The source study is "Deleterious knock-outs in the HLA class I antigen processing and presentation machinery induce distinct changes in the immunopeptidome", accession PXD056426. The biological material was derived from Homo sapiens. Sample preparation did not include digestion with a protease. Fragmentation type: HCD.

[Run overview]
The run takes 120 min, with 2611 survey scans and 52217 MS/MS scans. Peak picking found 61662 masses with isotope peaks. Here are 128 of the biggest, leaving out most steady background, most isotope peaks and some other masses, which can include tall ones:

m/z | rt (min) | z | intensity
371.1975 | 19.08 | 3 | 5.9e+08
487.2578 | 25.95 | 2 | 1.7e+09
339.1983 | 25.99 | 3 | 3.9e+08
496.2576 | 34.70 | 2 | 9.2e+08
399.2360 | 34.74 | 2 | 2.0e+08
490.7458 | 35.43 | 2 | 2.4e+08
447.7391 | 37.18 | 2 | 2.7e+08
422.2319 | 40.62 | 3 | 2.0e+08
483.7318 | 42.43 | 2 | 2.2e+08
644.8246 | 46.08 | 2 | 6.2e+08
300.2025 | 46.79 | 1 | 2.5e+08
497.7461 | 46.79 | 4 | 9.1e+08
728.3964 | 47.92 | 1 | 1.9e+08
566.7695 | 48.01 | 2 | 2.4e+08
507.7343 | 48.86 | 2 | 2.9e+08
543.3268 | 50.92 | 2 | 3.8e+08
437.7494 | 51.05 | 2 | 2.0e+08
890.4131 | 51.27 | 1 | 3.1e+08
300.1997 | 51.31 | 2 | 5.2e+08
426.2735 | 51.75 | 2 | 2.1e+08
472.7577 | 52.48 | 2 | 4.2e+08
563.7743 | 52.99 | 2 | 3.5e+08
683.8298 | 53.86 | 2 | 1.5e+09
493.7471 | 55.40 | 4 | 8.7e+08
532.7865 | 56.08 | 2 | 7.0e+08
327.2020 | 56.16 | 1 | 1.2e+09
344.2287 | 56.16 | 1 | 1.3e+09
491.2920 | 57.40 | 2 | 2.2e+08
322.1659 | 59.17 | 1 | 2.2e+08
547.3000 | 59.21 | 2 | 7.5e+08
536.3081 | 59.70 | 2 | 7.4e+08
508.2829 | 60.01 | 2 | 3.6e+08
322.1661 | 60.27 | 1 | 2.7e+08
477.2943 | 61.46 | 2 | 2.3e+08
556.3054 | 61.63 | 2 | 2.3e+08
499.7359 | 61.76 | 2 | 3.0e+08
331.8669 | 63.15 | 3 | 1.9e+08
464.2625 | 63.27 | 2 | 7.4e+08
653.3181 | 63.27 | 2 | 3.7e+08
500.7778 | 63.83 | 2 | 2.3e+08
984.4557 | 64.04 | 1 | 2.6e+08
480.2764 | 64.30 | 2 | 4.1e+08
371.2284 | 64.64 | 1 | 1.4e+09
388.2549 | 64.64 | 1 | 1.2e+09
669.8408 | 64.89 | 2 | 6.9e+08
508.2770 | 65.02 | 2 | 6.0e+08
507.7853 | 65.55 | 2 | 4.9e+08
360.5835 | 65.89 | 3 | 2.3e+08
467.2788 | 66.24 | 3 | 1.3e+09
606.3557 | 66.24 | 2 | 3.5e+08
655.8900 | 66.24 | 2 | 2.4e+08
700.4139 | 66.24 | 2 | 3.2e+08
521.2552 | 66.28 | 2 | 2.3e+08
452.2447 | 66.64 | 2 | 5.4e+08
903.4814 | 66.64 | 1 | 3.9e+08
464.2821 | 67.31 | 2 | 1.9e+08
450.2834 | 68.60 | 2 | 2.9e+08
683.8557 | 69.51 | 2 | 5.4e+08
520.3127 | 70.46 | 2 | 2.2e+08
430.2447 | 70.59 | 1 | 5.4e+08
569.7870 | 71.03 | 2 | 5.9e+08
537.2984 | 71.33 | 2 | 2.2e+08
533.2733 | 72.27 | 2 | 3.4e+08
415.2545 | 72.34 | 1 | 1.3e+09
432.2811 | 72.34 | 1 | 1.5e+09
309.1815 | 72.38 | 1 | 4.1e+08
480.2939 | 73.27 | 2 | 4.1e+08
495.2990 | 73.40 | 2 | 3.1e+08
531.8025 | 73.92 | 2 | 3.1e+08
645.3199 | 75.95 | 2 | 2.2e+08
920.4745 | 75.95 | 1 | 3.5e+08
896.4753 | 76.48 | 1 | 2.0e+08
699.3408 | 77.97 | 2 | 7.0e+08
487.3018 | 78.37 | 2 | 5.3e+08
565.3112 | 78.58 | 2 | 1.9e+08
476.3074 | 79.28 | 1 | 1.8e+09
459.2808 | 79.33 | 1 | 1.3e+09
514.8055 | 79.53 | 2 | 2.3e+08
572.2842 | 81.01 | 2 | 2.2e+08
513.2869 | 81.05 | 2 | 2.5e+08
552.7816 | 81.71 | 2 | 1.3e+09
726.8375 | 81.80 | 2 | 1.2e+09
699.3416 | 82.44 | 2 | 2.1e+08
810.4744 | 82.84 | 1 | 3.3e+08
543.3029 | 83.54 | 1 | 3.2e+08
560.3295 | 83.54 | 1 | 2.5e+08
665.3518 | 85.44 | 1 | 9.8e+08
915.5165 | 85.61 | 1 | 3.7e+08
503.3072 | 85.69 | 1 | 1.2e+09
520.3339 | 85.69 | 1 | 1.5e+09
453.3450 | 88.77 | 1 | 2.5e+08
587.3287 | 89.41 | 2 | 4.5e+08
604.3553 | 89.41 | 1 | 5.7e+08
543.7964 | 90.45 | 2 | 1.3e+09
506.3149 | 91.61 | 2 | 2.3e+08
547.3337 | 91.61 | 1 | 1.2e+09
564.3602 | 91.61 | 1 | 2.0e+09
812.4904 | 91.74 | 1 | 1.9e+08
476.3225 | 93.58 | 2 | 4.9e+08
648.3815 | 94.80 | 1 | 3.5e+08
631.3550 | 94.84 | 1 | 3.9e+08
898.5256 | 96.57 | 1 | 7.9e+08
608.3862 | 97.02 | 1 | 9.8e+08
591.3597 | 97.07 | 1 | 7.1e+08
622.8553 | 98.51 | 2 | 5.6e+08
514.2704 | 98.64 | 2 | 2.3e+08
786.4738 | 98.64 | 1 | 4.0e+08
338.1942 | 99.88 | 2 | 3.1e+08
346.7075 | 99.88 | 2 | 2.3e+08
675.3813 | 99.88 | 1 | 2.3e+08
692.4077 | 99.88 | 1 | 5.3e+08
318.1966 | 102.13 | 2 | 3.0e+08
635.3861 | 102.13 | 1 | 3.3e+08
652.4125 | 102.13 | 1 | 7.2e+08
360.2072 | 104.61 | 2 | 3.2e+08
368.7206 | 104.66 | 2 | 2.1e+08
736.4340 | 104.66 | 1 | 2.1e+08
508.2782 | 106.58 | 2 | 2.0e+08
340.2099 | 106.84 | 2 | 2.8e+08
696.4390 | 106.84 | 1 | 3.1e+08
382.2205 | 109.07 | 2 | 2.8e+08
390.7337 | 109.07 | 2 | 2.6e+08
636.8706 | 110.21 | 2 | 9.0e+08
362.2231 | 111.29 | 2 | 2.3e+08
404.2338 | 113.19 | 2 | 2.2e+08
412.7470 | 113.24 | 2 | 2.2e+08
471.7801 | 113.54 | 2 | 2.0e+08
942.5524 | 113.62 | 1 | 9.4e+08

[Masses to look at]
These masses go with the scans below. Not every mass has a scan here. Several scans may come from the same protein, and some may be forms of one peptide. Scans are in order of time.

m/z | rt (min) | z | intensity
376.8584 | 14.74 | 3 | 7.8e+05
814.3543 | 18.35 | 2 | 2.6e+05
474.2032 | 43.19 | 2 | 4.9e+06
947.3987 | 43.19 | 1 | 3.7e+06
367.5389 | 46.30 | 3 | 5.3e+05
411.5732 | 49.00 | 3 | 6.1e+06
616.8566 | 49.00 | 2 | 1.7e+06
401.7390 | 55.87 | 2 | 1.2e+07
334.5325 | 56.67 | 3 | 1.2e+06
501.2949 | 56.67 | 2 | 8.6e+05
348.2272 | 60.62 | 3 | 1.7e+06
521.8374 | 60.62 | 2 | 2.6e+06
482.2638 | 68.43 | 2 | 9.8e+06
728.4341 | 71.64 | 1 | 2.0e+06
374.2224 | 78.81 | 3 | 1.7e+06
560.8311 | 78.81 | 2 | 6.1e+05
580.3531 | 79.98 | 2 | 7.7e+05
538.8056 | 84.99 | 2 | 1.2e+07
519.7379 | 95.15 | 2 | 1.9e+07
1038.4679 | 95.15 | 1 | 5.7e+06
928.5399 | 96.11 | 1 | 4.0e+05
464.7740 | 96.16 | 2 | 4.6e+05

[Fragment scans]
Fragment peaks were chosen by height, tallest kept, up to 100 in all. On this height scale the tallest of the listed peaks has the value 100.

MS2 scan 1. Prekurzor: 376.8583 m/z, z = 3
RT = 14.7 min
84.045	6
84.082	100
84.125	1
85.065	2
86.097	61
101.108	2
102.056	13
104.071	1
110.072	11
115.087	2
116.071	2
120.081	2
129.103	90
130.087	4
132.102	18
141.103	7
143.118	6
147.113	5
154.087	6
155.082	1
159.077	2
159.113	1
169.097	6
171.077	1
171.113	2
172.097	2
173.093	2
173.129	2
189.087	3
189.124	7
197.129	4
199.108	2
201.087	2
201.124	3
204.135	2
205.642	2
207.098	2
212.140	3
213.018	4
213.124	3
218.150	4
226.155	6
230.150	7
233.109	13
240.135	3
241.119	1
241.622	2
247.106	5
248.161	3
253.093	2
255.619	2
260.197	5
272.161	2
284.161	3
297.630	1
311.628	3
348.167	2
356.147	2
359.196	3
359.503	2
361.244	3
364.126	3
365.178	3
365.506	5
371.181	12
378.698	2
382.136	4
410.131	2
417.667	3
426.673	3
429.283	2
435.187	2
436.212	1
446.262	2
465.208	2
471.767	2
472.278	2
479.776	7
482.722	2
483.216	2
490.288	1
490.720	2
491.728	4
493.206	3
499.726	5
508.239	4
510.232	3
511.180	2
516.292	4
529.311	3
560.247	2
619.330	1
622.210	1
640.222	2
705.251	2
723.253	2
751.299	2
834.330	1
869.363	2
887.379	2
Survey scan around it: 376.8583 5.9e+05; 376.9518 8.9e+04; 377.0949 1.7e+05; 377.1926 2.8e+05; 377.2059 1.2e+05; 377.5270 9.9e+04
ID: KEDHEETKL
Probability correct: 0.99
From: Sodium-dependent phosphate transporter 1 (SLC20A1, Q8WUM9)
Annotated peaks: 84.082 immonium K-NH3, 86.097 immonium L/I, 132.102 y1, 102.056 immonium E, 371.181 parent-NH3^3, 110.072 immonium H, 230.150 a2, 84.045 immonium E-H2O, 260.197 y2, 247.106 b4-NH3^2, 491.728 y8-H2O^2, 382.136 int(EDH), 361.244 y3, 311.628 b5-NH3^2, 510.232 b4, 359.196 int(ETK), 240.135 b2-H2O, 364.126 int(EDH-H2O), 493.206 b4-NH3, 426.673 b7-NH3^2, 511.180 int(EDHE), 378.698 y6^2, 435.187 b7^2, 356.147 b3-NH3, 472.278 y4-H2O, 101.108 a1, 490.720 b8-NH3^2, 255.619 b4^2, 869.363 b7, 436.212 y7^2, 619.330 y5, 241.119 b2-NH3, 490.288 y4

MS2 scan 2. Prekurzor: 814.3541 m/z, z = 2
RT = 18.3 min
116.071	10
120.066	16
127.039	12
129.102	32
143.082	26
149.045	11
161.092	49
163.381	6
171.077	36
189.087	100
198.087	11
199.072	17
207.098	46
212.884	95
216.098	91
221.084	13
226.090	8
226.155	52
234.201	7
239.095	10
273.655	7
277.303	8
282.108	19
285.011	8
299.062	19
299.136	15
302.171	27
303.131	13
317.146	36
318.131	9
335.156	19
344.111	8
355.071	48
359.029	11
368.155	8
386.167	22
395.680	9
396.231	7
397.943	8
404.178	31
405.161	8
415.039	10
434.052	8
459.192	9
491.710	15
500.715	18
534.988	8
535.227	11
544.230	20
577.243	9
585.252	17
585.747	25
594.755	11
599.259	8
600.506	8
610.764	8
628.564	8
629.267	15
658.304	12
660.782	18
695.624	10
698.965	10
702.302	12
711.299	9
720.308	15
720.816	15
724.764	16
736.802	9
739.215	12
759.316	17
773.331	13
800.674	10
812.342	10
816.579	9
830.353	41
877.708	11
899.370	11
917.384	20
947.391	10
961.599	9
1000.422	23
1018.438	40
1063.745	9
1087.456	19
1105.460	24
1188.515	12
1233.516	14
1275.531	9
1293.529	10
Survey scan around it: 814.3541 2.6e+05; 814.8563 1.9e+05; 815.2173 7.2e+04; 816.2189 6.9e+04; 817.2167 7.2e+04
ID: STPKEDDSSASTSQST
Probability correct: 0.99
From: Eukaryotic translation initiation factor 4B (EIF4B, P23588)
Annotated peaks: 189.087 b2, 161.092 a2, 207.098 y2, 1018.438 b10, 171.077 b2-H2O, 317.146 y3-H2O, 404.178 y4-H2O, 1105.460 b11, 1000.422 b10-H2O, 544.230 b11-H2O^2, 1087.456 b11-H2O, 335.156 y3, 500.715 b10-H2O^2, 585.252 int(PKEDD), 120.066 y1, 720.308 y14^2, 303.131 int(SQS), 773.331 b7, 1188.515 b12-H2O, 658.304 b6, 702.302 b14-H2O^2, 594.755 b12-H2O^2, 1293.529 b13, 947.391 b9, 318.131 y3-NH3, 711.299 b14^2, 1275.531 b13-H2O, 405.161 y4-NH3, 396.231 b4-H2O

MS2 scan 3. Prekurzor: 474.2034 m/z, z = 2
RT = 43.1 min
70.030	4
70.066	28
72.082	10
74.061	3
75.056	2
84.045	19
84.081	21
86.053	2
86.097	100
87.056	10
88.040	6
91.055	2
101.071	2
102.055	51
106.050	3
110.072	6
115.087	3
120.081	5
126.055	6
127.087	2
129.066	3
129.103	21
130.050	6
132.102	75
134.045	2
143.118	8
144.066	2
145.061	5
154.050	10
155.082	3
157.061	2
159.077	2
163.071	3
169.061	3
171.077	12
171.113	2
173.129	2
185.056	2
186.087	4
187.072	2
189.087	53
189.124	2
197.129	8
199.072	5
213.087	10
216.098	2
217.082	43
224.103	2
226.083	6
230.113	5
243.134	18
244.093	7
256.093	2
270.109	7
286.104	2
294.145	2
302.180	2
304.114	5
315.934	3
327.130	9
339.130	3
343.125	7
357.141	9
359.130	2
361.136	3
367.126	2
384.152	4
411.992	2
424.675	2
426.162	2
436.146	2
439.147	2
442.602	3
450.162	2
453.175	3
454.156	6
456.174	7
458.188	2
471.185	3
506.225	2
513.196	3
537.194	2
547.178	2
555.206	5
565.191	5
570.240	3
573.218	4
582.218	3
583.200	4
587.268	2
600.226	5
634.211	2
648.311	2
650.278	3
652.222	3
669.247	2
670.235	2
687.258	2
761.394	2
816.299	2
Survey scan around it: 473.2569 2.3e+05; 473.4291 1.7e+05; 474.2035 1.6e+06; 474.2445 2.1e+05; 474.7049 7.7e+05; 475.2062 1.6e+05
ID: SESGPDNEL
Probability correct: 0.99
From: E3 ubiquitin-protein ligase RNF135 (RNF135, Q8IUD6)
Annotated peaks: 86.097 immonium L/I, 132.102 y1, 189.087 a2, 102.055 immonium E, 217.082 b2, 70.066 immonium P, 84.045 immonium E-H2O, 243.134 y2-H2O, 213.087 int(PD), 87.056 immonium N, 357.141 int(SGPD), 327.130 int(PDN), 343.125 b4-H2O, 244.093 int(NE), 270.109 int(GPD), 456.174 int(PDNE), 226.083 int(NE-H2O), 88.040 immonium D, 199.072 b2-H2O, 304.114 b3, 555.206 b6-H2O, 145.061 int(SG), 384.152 int(GPDN), 573.218 b6, 570.240 y5-NH3, 361.136 b4, 155.082 int(GP), 216.098 int(NE-CO), 670.235 b7-NH3, 816.299 b8, 687.258 b7, 669.247 b7-H2O, 127.087 int(GP-CO), 286.104 b3-H2O, 587.268 y5, 458.188 b5

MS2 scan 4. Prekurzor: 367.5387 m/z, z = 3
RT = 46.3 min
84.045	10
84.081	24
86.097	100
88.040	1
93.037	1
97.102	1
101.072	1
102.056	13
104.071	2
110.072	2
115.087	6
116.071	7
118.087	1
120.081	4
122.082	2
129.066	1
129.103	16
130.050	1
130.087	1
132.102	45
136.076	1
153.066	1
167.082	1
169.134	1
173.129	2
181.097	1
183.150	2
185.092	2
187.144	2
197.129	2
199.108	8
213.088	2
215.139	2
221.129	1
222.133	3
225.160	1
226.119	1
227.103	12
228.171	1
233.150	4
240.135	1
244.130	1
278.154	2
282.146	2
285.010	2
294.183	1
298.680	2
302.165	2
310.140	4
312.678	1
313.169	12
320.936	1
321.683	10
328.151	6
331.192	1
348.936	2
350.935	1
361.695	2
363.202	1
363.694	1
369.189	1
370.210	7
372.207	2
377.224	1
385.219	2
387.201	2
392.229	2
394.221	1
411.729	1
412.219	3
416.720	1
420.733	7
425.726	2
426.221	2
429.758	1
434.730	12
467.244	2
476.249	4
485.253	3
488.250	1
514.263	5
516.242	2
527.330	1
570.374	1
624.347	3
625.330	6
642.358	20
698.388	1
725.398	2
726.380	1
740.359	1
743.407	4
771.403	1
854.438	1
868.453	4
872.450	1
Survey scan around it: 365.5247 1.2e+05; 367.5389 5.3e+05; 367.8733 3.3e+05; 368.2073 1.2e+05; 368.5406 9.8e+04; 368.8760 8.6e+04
ID: KERLDPETL
Probability correct: 0.99
From: THO complex subunit 2 (THOC2, Q8NI27)
Annotated peaks: 86.097 immonium L/I, 132.102 y1, 84.081 immonium K-NH3, 642.358 b5, 102.056 immonium E, 227.103 int(PE), 313.169 b5-NH3^2, 434.730 b7^2, 84.045 immonium E-H2O, 321.683 b5^2, 199.108 int(PE-CO), 370.210 b6^2, 625.330 b5-NH3, 328.151 int(PET), 514.263 int(ERLD), 868.453 b7, 233.150 y2, 310.140 int(PET-H2O), 476.249 b8-H2O^2, 624.347 b5-H2O, 485.253 b8^2, 361.695 b6-NH3^2, 213.088 int(DP), 215.139 y2-H2O, 385.219 int(RLD), 185.092 int(DP-CO), 425.726 b7-H2O^2, 426.221 b7-NH3^2, 312.678 b5-H2O^2, 240.135 b2-H2O, 88.040 immonium D, 527.330 b4

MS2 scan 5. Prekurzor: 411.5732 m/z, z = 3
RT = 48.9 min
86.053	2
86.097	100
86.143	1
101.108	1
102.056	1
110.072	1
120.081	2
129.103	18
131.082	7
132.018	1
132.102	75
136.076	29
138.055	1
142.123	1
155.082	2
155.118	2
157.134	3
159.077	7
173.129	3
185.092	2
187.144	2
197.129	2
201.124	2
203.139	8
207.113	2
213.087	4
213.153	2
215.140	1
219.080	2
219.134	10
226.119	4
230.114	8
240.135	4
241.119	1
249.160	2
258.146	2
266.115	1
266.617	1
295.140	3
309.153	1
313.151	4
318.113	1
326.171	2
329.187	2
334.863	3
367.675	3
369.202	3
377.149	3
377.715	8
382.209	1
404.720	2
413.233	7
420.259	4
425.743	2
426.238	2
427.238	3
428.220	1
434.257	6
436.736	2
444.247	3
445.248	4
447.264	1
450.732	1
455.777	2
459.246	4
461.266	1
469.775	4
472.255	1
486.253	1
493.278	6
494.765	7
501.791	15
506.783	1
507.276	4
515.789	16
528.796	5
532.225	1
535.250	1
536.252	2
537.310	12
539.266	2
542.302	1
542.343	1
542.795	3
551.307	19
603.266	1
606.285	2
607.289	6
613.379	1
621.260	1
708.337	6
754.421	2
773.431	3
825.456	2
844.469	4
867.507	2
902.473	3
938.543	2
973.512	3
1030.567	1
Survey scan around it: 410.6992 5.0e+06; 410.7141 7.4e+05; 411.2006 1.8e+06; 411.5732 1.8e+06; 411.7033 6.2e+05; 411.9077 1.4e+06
ID: KEKRPDLYAL
Probability correct: 0.99
From: THO complex subunit 2 (THOC2, Q8NI27)
Annotated peaks: 86.097 immonium L/I, 132.102 y1, 136.076 immonium Y, 551.307 b9^2, 515.789 b8^2, 203.139 y2, 377.715 b6^2, 434.257 b7^2, 240.135 b2-H2O, 213.087 int(PD), 507.276 b8-NH3^2, 542.795 b9-NH3^2, 369.202 b6-NH3^2, 754.421 b6, 425.743 b7-NH3^2, 867.507 b7, 326.171 int(PDL), 258.146 b2, 185.092 int(PD-CO), 506.783 b8-H2O^2, 1030.567 b8, 101.108 a1, 102.056 immonium E, 542.302 b9-H2O^2, 241.119 b2-NH3, 542.343 b4

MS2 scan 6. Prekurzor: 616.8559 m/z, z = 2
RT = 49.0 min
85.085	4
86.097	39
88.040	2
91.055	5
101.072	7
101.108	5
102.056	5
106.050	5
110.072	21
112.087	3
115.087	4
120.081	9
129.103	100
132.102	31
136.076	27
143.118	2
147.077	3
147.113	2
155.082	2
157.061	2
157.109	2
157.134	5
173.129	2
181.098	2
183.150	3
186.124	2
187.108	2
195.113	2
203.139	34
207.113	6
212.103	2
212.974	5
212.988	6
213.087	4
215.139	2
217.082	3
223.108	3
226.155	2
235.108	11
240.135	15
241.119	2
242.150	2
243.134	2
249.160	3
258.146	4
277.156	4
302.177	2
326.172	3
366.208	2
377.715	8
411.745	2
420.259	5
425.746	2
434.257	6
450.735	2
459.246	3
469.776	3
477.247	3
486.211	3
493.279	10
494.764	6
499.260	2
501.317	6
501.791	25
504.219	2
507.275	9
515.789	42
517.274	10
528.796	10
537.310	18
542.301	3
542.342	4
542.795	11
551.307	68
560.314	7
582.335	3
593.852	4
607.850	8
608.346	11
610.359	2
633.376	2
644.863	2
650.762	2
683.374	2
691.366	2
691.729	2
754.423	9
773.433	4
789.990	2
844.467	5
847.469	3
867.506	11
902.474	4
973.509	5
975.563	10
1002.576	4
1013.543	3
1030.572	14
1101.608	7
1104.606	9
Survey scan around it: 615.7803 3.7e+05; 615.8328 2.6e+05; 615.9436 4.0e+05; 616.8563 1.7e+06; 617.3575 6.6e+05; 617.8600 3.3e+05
The same neutral mass as scan 5, in a different charge state and at about the same time. The peaks in common include scan 5's b6^2, b7, b7^2, b8, b8^2, b9^2, y1 and y2.
ID: KEKRPDLYAL
Probability correct: 0.99
From: THO complex subunit 2 (THOC2, Q8NI27)
Annotated peaks: 551.307 b9^2, 515.789 b8^2, 86.097 immonium L/I, 203.139 y2, 132.102 y1, 136.076 immonium Y, 240.135 b2-H2O, 1030.572 b8, 235.108 int(YA), 608.346 parent-NH3^2, 542.795 b9-NH3^2, 867.506 b7, 975.563 y8, 754.423 b6, 507.275 b8-NH3^2, 1104.606 y9, 377.715 b6^2, 607.850 parent-H2O^2, 1101.608 b9, 207.113 int(YA-CO), 434.257 b7^2, 102.056 immonium E, 101.108 a1, 277.156 int(LY), 258.146 b2, 542.342 b4, 213.087 int(PD), 1002.576 a8, 112.087 immonium R-NH3, 249.160 int(LY-CO), 847.469 y7, 542.301 b9-H2O^2, 326.172 int(PDL), 1013.543 b8-NH3, 366.208 y3, 241.119 b2-NH3, 691.366 y6, 88.040 immonium D, 425.746 b7-NH3^2

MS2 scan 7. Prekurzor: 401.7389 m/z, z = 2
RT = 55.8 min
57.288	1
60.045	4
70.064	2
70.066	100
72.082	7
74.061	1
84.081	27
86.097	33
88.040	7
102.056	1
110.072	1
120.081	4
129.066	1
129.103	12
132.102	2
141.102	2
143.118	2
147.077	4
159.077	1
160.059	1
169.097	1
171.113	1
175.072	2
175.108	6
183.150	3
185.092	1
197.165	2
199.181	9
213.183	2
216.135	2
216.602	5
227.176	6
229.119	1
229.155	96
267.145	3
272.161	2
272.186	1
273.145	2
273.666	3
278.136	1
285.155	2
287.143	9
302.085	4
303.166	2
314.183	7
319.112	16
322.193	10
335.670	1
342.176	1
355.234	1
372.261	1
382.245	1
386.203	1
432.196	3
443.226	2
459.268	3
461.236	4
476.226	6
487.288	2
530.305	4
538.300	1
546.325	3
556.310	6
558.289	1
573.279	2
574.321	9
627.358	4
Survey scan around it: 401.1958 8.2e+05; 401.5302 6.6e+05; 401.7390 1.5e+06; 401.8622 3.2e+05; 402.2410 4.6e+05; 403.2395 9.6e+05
ID: SSKTGIPL
Probability correct: 0.75
From: Protein LTV1 homolog (LTV1, Q96GA3), if the peptide is right
Annotated peaks: 70.066 immonium P, 229.155 y2, 86.097 immonium L/I, 84.081 immonium K-NH3, 574.321 b6, 556.310 b6-H2O, 60.045 a1, 147.077 a2, 461.236 b5, 546.325 a6, 303.166 b3, 175.072 b2, 272.161 int(TGI), 443.226 b5-H2O, 216.135 int(SK), 132.102 y1, 143.118 int(GI-CO), 285.155 b3-H2O, 159.077 int(TG), 171.113 int(GI), 386.203 b4-H2O, 74.061 immonium T

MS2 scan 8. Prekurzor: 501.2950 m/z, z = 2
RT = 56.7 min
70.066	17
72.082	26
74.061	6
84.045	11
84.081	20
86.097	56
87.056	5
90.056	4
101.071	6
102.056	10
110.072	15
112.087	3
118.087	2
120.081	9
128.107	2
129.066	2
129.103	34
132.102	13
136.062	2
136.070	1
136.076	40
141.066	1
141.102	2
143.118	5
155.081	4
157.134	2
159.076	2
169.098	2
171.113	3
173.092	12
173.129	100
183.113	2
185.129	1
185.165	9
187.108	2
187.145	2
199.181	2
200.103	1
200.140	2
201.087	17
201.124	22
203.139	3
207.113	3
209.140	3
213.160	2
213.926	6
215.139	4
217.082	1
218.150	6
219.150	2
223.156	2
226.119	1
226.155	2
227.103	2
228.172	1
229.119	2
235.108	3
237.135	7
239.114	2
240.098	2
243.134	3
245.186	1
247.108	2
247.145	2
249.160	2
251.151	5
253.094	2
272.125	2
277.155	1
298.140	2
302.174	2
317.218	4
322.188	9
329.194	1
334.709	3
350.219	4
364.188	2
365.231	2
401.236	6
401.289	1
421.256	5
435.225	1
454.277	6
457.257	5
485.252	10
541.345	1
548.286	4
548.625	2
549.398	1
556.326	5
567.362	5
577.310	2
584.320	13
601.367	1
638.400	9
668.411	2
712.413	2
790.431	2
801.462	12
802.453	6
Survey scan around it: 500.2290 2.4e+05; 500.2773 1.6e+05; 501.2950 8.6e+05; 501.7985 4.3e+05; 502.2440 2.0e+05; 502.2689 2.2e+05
ID: SLYALHVKA
Probability correct: 0.99
From: Vitamin K epoxide reductase complex subunit 1 (VKORC1, Q9BQB6)
Annotated peaks: 173.129 a2, 86.097 immonium L/I, 136.076 immonium Y, 72.082 immonium V, 201.124 b2, 84.081 immonium K-NH3, 110.072 immonium H, 801.462 y7, 485.252 int(YALH), 638.400 y6, 322.188 int(ALH), 237.135 int(HV), 454.277 y4, 401.236 y7^2, 218.150 y2, 421.256 int(ALHV), 567.362 y5, 251.151 int(LH), 90.056 y1, 350.219 int(LHV), 317.218 y3, 235.108 int(YA), 207.113 int(YA-CO), 209.140 int(HV-CO), 364.188 b3, 157.134 int(AL-CO), 183.113 b2-H2O, 249.160 int(LY-CO), 200.140 y2-H2O, 365.231 int(HVK), 223.156 int(LH-CO), 185.129 int(AL), 228.172 int(VK), 435.225 b4, 277.155 int(LY)

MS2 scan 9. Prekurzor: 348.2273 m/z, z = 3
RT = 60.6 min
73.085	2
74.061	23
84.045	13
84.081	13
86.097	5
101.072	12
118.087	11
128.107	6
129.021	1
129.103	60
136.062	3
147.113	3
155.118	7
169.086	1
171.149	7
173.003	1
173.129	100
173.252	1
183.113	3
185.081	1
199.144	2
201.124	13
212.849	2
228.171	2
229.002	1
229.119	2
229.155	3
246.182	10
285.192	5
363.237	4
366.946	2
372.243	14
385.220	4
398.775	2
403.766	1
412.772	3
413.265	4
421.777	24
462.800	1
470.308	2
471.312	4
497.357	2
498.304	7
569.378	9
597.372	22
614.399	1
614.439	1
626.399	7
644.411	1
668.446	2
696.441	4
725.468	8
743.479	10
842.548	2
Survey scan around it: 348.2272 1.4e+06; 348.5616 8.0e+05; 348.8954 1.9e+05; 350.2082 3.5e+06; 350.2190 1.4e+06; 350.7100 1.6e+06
ID: TVVERLVKV
Probability correct: 0.99
From: Exportin-6 (XPO6, Q96QU8)
Annotated peaks: 173.129 y3^2, 421.777 y7^2, 74.061 a1, 372.243 y6^2, 201.124 b2, 84.081 immonium K-NH3, 84.045 immonium E-H2O, 118.087 y1, 743.479 y6, 246.182 y2, 725.468 y6-H2O, 498.304 int(VERL), 171.149 int(VV-CO), 86.097 immonium L/I, 413.265 y7-NH3^2, 385.220 int(VER), 471.312 y8^2, 363.237 y6-H2O^2, 412.772 y7-H2O^2, 183.113 b2-H2O, 229.155 y2-NH3, 199.144 int(VV), 497.357 int(RLVK), 228.171 y2-H2O, 229.119 int(VE), 842.548 y7, 614.439 y5, 462.800 y8-NH3^2

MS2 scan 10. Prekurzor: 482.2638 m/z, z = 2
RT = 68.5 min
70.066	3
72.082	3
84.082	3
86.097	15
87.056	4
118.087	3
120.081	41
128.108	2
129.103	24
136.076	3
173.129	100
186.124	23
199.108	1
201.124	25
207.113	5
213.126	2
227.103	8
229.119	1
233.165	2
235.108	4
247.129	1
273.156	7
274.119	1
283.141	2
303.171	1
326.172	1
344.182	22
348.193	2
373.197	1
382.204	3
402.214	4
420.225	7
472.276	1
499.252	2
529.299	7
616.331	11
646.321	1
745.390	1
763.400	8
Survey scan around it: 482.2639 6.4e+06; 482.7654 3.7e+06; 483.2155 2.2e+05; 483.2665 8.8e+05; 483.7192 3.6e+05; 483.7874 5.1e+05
ID: SLFSGKPEV
Probability correct: 0.99
From: Zinc finger MYM-type protein 3 (ZMYM3, Q14202)
Annotated peaks: 173.129 a2, 120.081 immonium F, 201.124 b2, 186.124 int(GK), 344.182 y3, 86.097 immonium L/I, 616.331 y6, 763.400 y7, 227.103 int(PE), 420.225 int(FSGK), 273.156 int(SGK), 529.299 y5, 207.113 int(FS-CO), 235.108 int(FS), 72.082 immonium V, 70.066 immonium P, 382.204 y7^2, 118.087 y1, 84.082 immonium K-NH3, 348.193 b3, 326.172 y3-H2O, 472.276 y4, 745.390 y7-H2O, 199.108 int(PE-CO), 247.129 y2, 373.197 y7-H2O^2, 229.119 y2-H2O

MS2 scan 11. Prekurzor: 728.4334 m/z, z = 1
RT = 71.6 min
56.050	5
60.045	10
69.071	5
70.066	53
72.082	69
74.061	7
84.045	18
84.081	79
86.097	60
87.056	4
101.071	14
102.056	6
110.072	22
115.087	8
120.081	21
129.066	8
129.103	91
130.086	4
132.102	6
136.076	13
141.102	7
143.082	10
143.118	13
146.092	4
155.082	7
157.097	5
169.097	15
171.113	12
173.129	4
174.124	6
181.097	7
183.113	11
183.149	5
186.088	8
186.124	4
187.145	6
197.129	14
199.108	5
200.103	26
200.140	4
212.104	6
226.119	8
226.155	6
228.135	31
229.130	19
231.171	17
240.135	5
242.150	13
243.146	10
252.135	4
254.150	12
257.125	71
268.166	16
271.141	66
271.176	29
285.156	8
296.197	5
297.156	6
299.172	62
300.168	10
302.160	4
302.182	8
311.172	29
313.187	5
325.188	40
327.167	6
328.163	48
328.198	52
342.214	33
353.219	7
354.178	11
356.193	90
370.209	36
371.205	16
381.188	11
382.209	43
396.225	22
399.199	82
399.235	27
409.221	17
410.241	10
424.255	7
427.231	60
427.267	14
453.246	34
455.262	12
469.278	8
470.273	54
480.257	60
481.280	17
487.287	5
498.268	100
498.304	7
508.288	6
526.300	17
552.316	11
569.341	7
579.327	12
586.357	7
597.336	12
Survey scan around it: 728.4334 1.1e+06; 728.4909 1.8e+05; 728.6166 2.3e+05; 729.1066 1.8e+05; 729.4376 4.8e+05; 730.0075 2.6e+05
ID: AAVGAGAVL
Probability correct: 0.99
From: Transmembrane protein 160 (TMEM160, Q9NX00)
Annotated peaks: 498.268 b7, 257.125 int(GAGA), 72.082 immonium V, 299.172 b4, 427.231 b6, 480.257 b7-H2O, 86.097 immonium L/I, 470.273 a7, 370.209 b5, 342.214 a5, 228.135 int(AVG), 271.176 a4, 399.235 a6, 200.103 int(AGA), 409.221 b6-H2O, 231.171 y2, 242.150 b3, 579.327 b8-H2O, 597.336 b8, 143.082 b2, 285.156 int(VGAG), 186.088 int(GAG), 115.087 a2, 586.357 y7, 569.341 a8, 132.102 y1, 487.287 y6

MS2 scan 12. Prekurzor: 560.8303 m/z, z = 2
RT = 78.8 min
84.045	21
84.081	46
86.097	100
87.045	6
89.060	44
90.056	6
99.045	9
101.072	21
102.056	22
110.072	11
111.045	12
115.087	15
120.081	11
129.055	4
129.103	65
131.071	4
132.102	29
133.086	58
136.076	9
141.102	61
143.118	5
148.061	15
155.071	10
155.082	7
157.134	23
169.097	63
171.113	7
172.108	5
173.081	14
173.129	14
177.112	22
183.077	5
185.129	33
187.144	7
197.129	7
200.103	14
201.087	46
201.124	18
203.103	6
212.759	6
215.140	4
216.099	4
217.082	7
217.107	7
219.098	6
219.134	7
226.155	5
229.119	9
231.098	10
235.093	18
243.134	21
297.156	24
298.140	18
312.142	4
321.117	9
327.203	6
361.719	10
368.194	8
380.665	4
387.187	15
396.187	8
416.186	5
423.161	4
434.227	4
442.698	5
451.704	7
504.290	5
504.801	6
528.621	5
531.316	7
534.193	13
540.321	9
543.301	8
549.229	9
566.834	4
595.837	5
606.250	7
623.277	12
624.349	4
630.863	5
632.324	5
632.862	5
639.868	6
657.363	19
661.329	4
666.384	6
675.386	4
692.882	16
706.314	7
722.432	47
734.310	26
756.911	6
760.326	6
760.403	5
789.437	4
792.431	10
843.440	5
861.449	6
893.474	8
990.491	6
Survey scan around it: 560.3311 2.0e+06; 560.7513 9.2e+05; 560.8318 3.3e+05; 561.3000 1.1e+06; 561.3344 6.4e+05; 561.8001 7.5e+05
ID: IAVDPRHLSL
Probability correct: 0.95
From: DNA-directed RNA polymerase I subunit RPA1 (POLR1A, O95602)
Annotated peaks: 86.097 immonium L/I, 722.432 y6, 185.129 b2, 132.102 y1, 157.134 a2, 201.124 y2-H2O, 110.072 immonium H, 361.719 y6^2, 219.134 y2, 504.290 y9^2, 789.437 b7

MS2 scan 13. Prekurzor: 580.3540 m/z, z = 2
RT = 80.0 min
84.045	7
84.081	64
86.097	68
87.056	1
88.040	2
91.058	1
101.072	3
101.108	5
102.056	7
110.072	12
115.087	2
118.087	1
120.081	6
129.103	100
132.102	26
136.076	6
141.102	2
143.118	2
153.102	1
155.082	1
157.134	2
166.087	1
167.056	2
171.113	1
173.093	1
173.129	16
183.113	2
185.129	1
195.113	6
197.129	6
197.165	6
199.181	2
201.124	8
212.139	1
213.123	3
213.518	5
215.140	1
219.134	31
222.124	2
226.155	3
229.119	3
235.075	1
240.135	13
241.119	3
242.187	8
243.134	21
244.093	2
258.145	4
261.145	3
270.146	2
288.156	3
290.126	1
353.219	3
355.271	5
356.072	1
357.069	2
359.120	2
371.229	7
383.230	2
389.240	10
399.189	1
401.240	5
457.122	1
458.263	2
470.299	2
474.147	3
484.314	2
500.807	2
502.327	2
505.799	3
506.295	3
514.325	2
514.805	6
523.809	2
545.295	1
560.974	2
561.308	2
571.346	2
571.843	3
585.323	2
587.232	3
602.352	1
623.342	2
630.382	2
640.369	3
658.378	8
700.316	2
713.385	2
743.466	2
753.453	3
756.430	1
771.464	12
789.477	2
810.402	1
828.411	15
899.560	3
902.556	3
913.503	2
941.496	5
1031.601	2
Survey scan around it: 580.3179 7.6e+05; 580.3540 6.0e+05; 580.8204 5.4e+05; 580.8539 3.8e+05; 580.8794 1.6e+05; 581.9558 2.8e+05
ID: KEISSILKEL
Probability correct: 0.99
From: Centrosomal protein of 170 kDa protein B (CEP170B, Q9Y4F5)
Annotated peaks: 86.097 immonium L/I, 84.081 immonium K-NH3, 132.102 y1, 243.134 y2-H2O, 240.135 b2-H2O, 771.464 b7, 389.240 y3, 658.378 b6, 84.045 immonium E-H2O, 102.056 immonium E, 371.229 b3, 514.805 b9^2, 101.108 a1, 355.271 int(ILK), 401.240 int(ISSI), 258.145 b2, 241.119 b2-NH3, 753.453 b7-H2O, 288.156 int(ISS), 506.295 b9-NH3^2, 640.369 b6-H2O, 261.145 y2, 505.799 b9-H2O^2, 902.556 y8, 353.219 b3-H2O, 571.843 parent-NH3^2, 899.560 b8, 789.477 y7, 502.327 y4, 458.263 b4, 1031.601 y9, 270.146 int(ISS-H2O), 571.346 parent-H2O^2, 484.314 y4-H2O, 630.382 a6, 743.466 a7, 545.295 b5

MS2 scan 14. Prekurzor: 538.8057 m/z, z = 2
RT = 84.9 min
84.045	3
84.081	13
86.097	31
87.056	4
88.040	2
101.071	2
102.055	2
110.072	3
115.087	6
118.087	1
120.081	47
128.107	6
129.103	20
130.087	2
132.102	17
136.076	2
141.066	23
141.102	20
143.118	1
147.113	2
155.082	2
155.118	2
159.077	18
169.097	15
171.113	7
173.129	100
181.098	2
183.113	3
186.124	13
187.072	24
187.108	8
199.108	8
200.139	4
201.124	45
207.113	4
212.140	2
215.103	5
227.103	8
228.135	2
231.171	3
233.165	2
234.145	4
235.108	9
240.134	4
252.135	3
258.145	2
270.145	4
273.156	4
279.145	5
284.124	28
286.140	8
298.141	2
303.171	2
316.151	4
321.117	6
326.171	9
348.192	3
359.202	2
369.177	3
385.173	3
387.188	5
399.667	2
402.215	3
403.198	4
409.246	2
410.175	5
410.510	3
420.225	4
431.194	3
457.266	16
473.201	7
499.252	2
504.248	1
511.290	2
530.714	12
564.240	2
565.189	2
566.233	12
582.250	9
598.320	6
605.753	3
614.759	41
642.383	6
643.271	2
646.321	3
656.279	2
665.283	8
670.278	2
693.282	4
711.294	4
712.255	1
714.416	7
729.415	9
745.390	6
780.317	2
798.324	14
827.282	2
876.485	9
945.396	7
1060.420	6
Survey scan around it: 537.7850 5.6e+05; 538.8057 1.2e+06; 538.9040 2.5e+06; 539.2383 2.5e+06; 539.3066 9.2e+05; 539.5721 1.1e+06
Relative to scan 10, the neutral mass is about 113.08 Da heavier. Shared peaks include that scan's b2 and b3. Moved by the same mass: that scan's y1 to 231.171 (y2 here), y3 to 457.266 (y4 here), y5 to 642.383 (y6 here), y6 to 729.415 (y7 here), y7 to 876.485 (y8 here).
ID: SLFSGKPEVL
Probability correct: 0.99
From: Zinc finger MYM-type protein 3 (ZMYM3, Q14202)
Annotated peaks: 173.129 a2, 120.081 immonium F, 201.124 b2, 86.097 immonium L/I, 132.102 y1, 457.266 y4, 84.081 immonium K-NH3, 876.485 y8, 326.171 int(PEV), 729.415 y7, 642.383 y6, 273.156 int(SGK), 420.225 int(FSGK), 231.171 y2, 84.045 immonium E-H2O, 348.192 b3, 183.113 b2-H2O, 359.202 b7^2, 102.055 immonium E

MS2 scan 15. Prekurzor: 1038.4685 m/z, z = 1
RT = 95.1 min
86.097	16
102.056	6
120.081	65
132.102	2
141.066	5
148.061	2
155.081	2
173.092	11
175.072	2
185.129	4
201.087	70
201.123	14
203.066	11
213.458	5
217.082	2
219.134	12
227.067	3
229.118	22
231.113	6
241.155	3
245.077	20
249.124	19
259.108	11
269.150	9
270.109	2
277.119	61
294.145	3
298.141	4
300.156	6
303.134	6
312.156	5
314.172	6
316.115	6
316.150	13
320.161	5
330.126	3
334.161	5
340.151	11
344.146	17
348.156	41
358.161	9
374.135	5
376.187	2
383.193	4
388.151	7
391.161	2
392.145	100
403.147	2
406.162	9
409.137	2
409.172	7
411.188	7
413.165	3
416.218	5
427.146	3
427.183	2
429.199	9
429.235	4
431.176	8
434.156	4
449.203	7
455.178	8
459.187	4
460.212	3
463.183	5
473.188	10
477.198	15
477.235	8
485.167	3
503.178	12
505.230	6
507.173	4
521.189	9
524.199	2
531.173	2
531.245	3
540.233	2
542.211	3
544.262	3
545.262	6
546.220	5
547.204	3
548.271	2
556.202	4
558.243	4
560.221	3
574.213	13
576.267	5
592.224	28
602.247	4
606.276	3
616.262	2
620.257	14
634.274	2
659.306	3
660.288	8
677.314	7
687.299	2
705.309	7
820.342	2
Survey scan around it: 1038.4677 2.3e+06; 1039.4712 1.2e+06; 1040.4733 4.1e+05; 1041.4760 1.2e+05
ID: AEFEDLDSL
Probability correct: 0.99
From: Eukaryotic translation initiation factor 4B (EIF4B, P23588)
Annotated peaks: 392.145 int(FED), 201.087 b2, 120.081 immonium F, 348.156 b3, 592.224 b5, 344.146 int(DLD), 86.097 immonium L/I, 477.198 b4, 201.123 y2-H2O, 574.213 b5-H2O, 316.150 y3-H2O, 219.134 y2, 173.092 a2, 340.151 int(EDL-H2O), 473.188 int(EDLD), 406.162 int(EFE), 358.161 int(EDL), 521.189 int(EFED), 431.176 int(DLDS), 388.151 int(EFE-H2O), 677.314 a6, 705.309 b6, 449.203 a4, 102.056 immonium E, 505.230 int(FEDL), 334.161 y3, 320.161 a3, 374.135 int(FED-H2O), 459.187 b4-H2O, 429.235 y4-H2O, 544.262 y5-H2O, 687.299 b6-H2O, 820.342 b7, 132.102 y1

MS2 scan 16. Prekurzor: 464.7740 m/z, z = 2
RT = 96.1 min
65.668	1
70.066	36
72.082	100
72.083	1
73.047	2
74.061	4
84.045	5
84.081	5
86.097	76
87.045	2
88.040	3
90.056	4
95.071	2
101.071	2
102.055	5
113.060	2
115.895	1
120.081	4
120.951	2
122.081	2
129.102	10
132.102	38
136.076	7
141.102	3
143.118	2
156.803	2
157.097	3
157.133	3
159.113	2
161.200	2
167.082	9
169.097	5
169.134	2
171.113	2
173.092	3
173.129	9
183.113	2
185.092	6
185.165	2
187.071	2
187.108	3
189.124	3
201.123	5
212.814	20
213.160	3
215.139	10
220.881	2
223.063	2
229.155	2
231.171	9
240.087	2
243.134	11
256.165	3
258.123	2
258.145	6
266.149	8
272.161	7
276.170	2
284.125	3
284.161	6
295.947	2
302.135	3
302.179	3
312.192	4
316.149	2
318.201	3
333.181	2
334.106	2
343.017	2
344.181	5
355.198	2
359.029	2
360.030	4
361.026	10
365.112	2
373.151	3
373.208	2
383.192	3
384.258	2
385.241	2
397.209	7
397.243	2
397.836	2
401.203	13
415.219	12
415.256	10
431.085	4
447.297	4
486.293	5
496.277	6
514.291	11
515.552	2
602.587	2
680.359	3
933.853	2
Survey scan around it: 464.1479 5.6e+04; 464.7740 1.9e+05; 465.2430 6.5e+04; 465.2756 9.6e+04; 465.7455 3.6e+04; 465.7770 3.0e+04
ID: IETAVPSVL
Probability correct: 0.99
From: Exportin-6 (XPO6, Q96QU8)
Annotated peaks: 72.082 immonium V, 86.097 immonium L/I, 132.102 y1, 70.066 immonium P, 401.203 int(ETAV), 415.219 b4, 514.291 b5, 243.134 b2, 215.139 a2, 415.256 y4, 231.171 y2, 167.082 int(PS-H2O), 266.149 int(VPS-H2O), 397.209 b4-H2O, 272.161 int(TAV), 284.161 int(VPS), 185.092 int(PS), 496.277 b5-H2O, 344.181 b3, 102.055 immonium E, 84.045 immonium E-H2O, 486.293 a5, 169.097 int(SV-H2O), 74.061 immonium T, 284.125 int(ETA-H2O), 302.135 int(ETA), 173.092 int(TA), 157.097 int(PS-CO), 187.108 int(SV), 318.201 y3, 680.359 b7-H2O, 213.160 y2-H2O, 143.118 int(AV-CO), 397.243 y4-H2O, 355.198 int(AVPS), 171.113 int(AV), 159.113 int(SV-CO)

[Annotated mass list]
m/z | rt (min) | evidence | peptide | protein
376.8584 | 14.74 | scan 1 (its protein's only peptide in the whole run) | KEDHEETKL | SLC20A1 (rests on one peptide)
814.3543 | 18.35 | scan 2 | STPKEDDSSASTSQST | EIF4B
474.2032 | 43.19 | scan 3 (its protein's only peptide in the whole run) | SESGPDNEL | RNF135 (rests on one peptide)
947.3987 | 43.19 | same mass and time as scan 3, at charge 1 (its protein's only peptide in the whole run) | SESGPDNEL | RNF135 (rests on one peptide)
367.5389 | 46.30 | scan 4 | KERLDPETL | THOC2
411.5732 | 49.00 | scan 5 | KEKRPDLYAL | THOC2
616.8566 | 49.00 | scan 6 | KEKRPDLYAL | THOC2
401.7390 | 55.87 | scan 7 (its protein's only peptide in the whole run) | SSKTGIPL (uncertain) | LTV1, if the peptide is right (rests on one peptide)
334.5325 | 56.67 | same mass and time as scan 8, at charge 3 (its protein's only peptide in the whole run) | SLYALHVKA | VKORC1 (rests on one peptide)
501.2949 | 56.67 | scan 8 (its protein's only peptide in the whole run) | SLYALHVKA | VKORC1 (rests on one peptide)
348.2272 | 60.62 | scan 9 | TVVERLVKV | XPO6
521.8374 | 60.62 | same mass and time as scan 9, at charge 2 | TVVERLVKV | XPO6
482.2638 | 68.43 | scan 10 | SLFSGKPEV | ZMYM3
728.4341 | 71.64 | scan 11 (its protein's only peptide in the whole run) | AAVGAGAVL | TMEM160 (rests on one peptide)
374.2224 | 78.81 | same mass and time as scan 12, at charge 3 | IAVDPRHLSL | POLR1A
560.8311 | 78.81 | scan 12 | IAVDPRHLSL | POLR1A
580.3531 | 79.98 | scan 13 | KEISSILKEL | CEP170B
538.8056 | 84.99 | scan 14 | SLFSGKPEVL | ZMYM3
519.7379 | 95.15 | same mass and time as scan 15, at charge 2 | AEFEDLDSL | EIF4B
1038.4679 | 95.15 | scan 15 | AEFEDLDSL | EIF4B
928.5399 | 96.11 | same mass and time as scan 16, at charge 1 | IETAVPSVL | XPO6
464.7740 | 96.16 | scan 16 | IETAVPSVL | XPO6

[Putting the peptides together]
- Scans 2 and 15: 2 peptides of Eukaryotic translation initiation factor 4B (EIF4B, P23588). These scans cover residues 142-150 and 340-355 of its 611 residues.
- Scans 4, 5 and 6: 2 peptides of THO complex subunit 2 (THOC2, Q8NI27). These scans cover residues 124-132 and 1156-1165 of its 1593 residues.
- Scans 9 and 16: 2 peptides of Exportin-6 (XPO6, Q96QU8). These scans cover residues 585-593 and 605-613 of its 1125 residues.
- Scans 10 and 14: 2 peptides of Zinc finger MYM-type protein 3 (ZMYM3, Q14202). These scans cover residues 596-605 of its 1370 residues.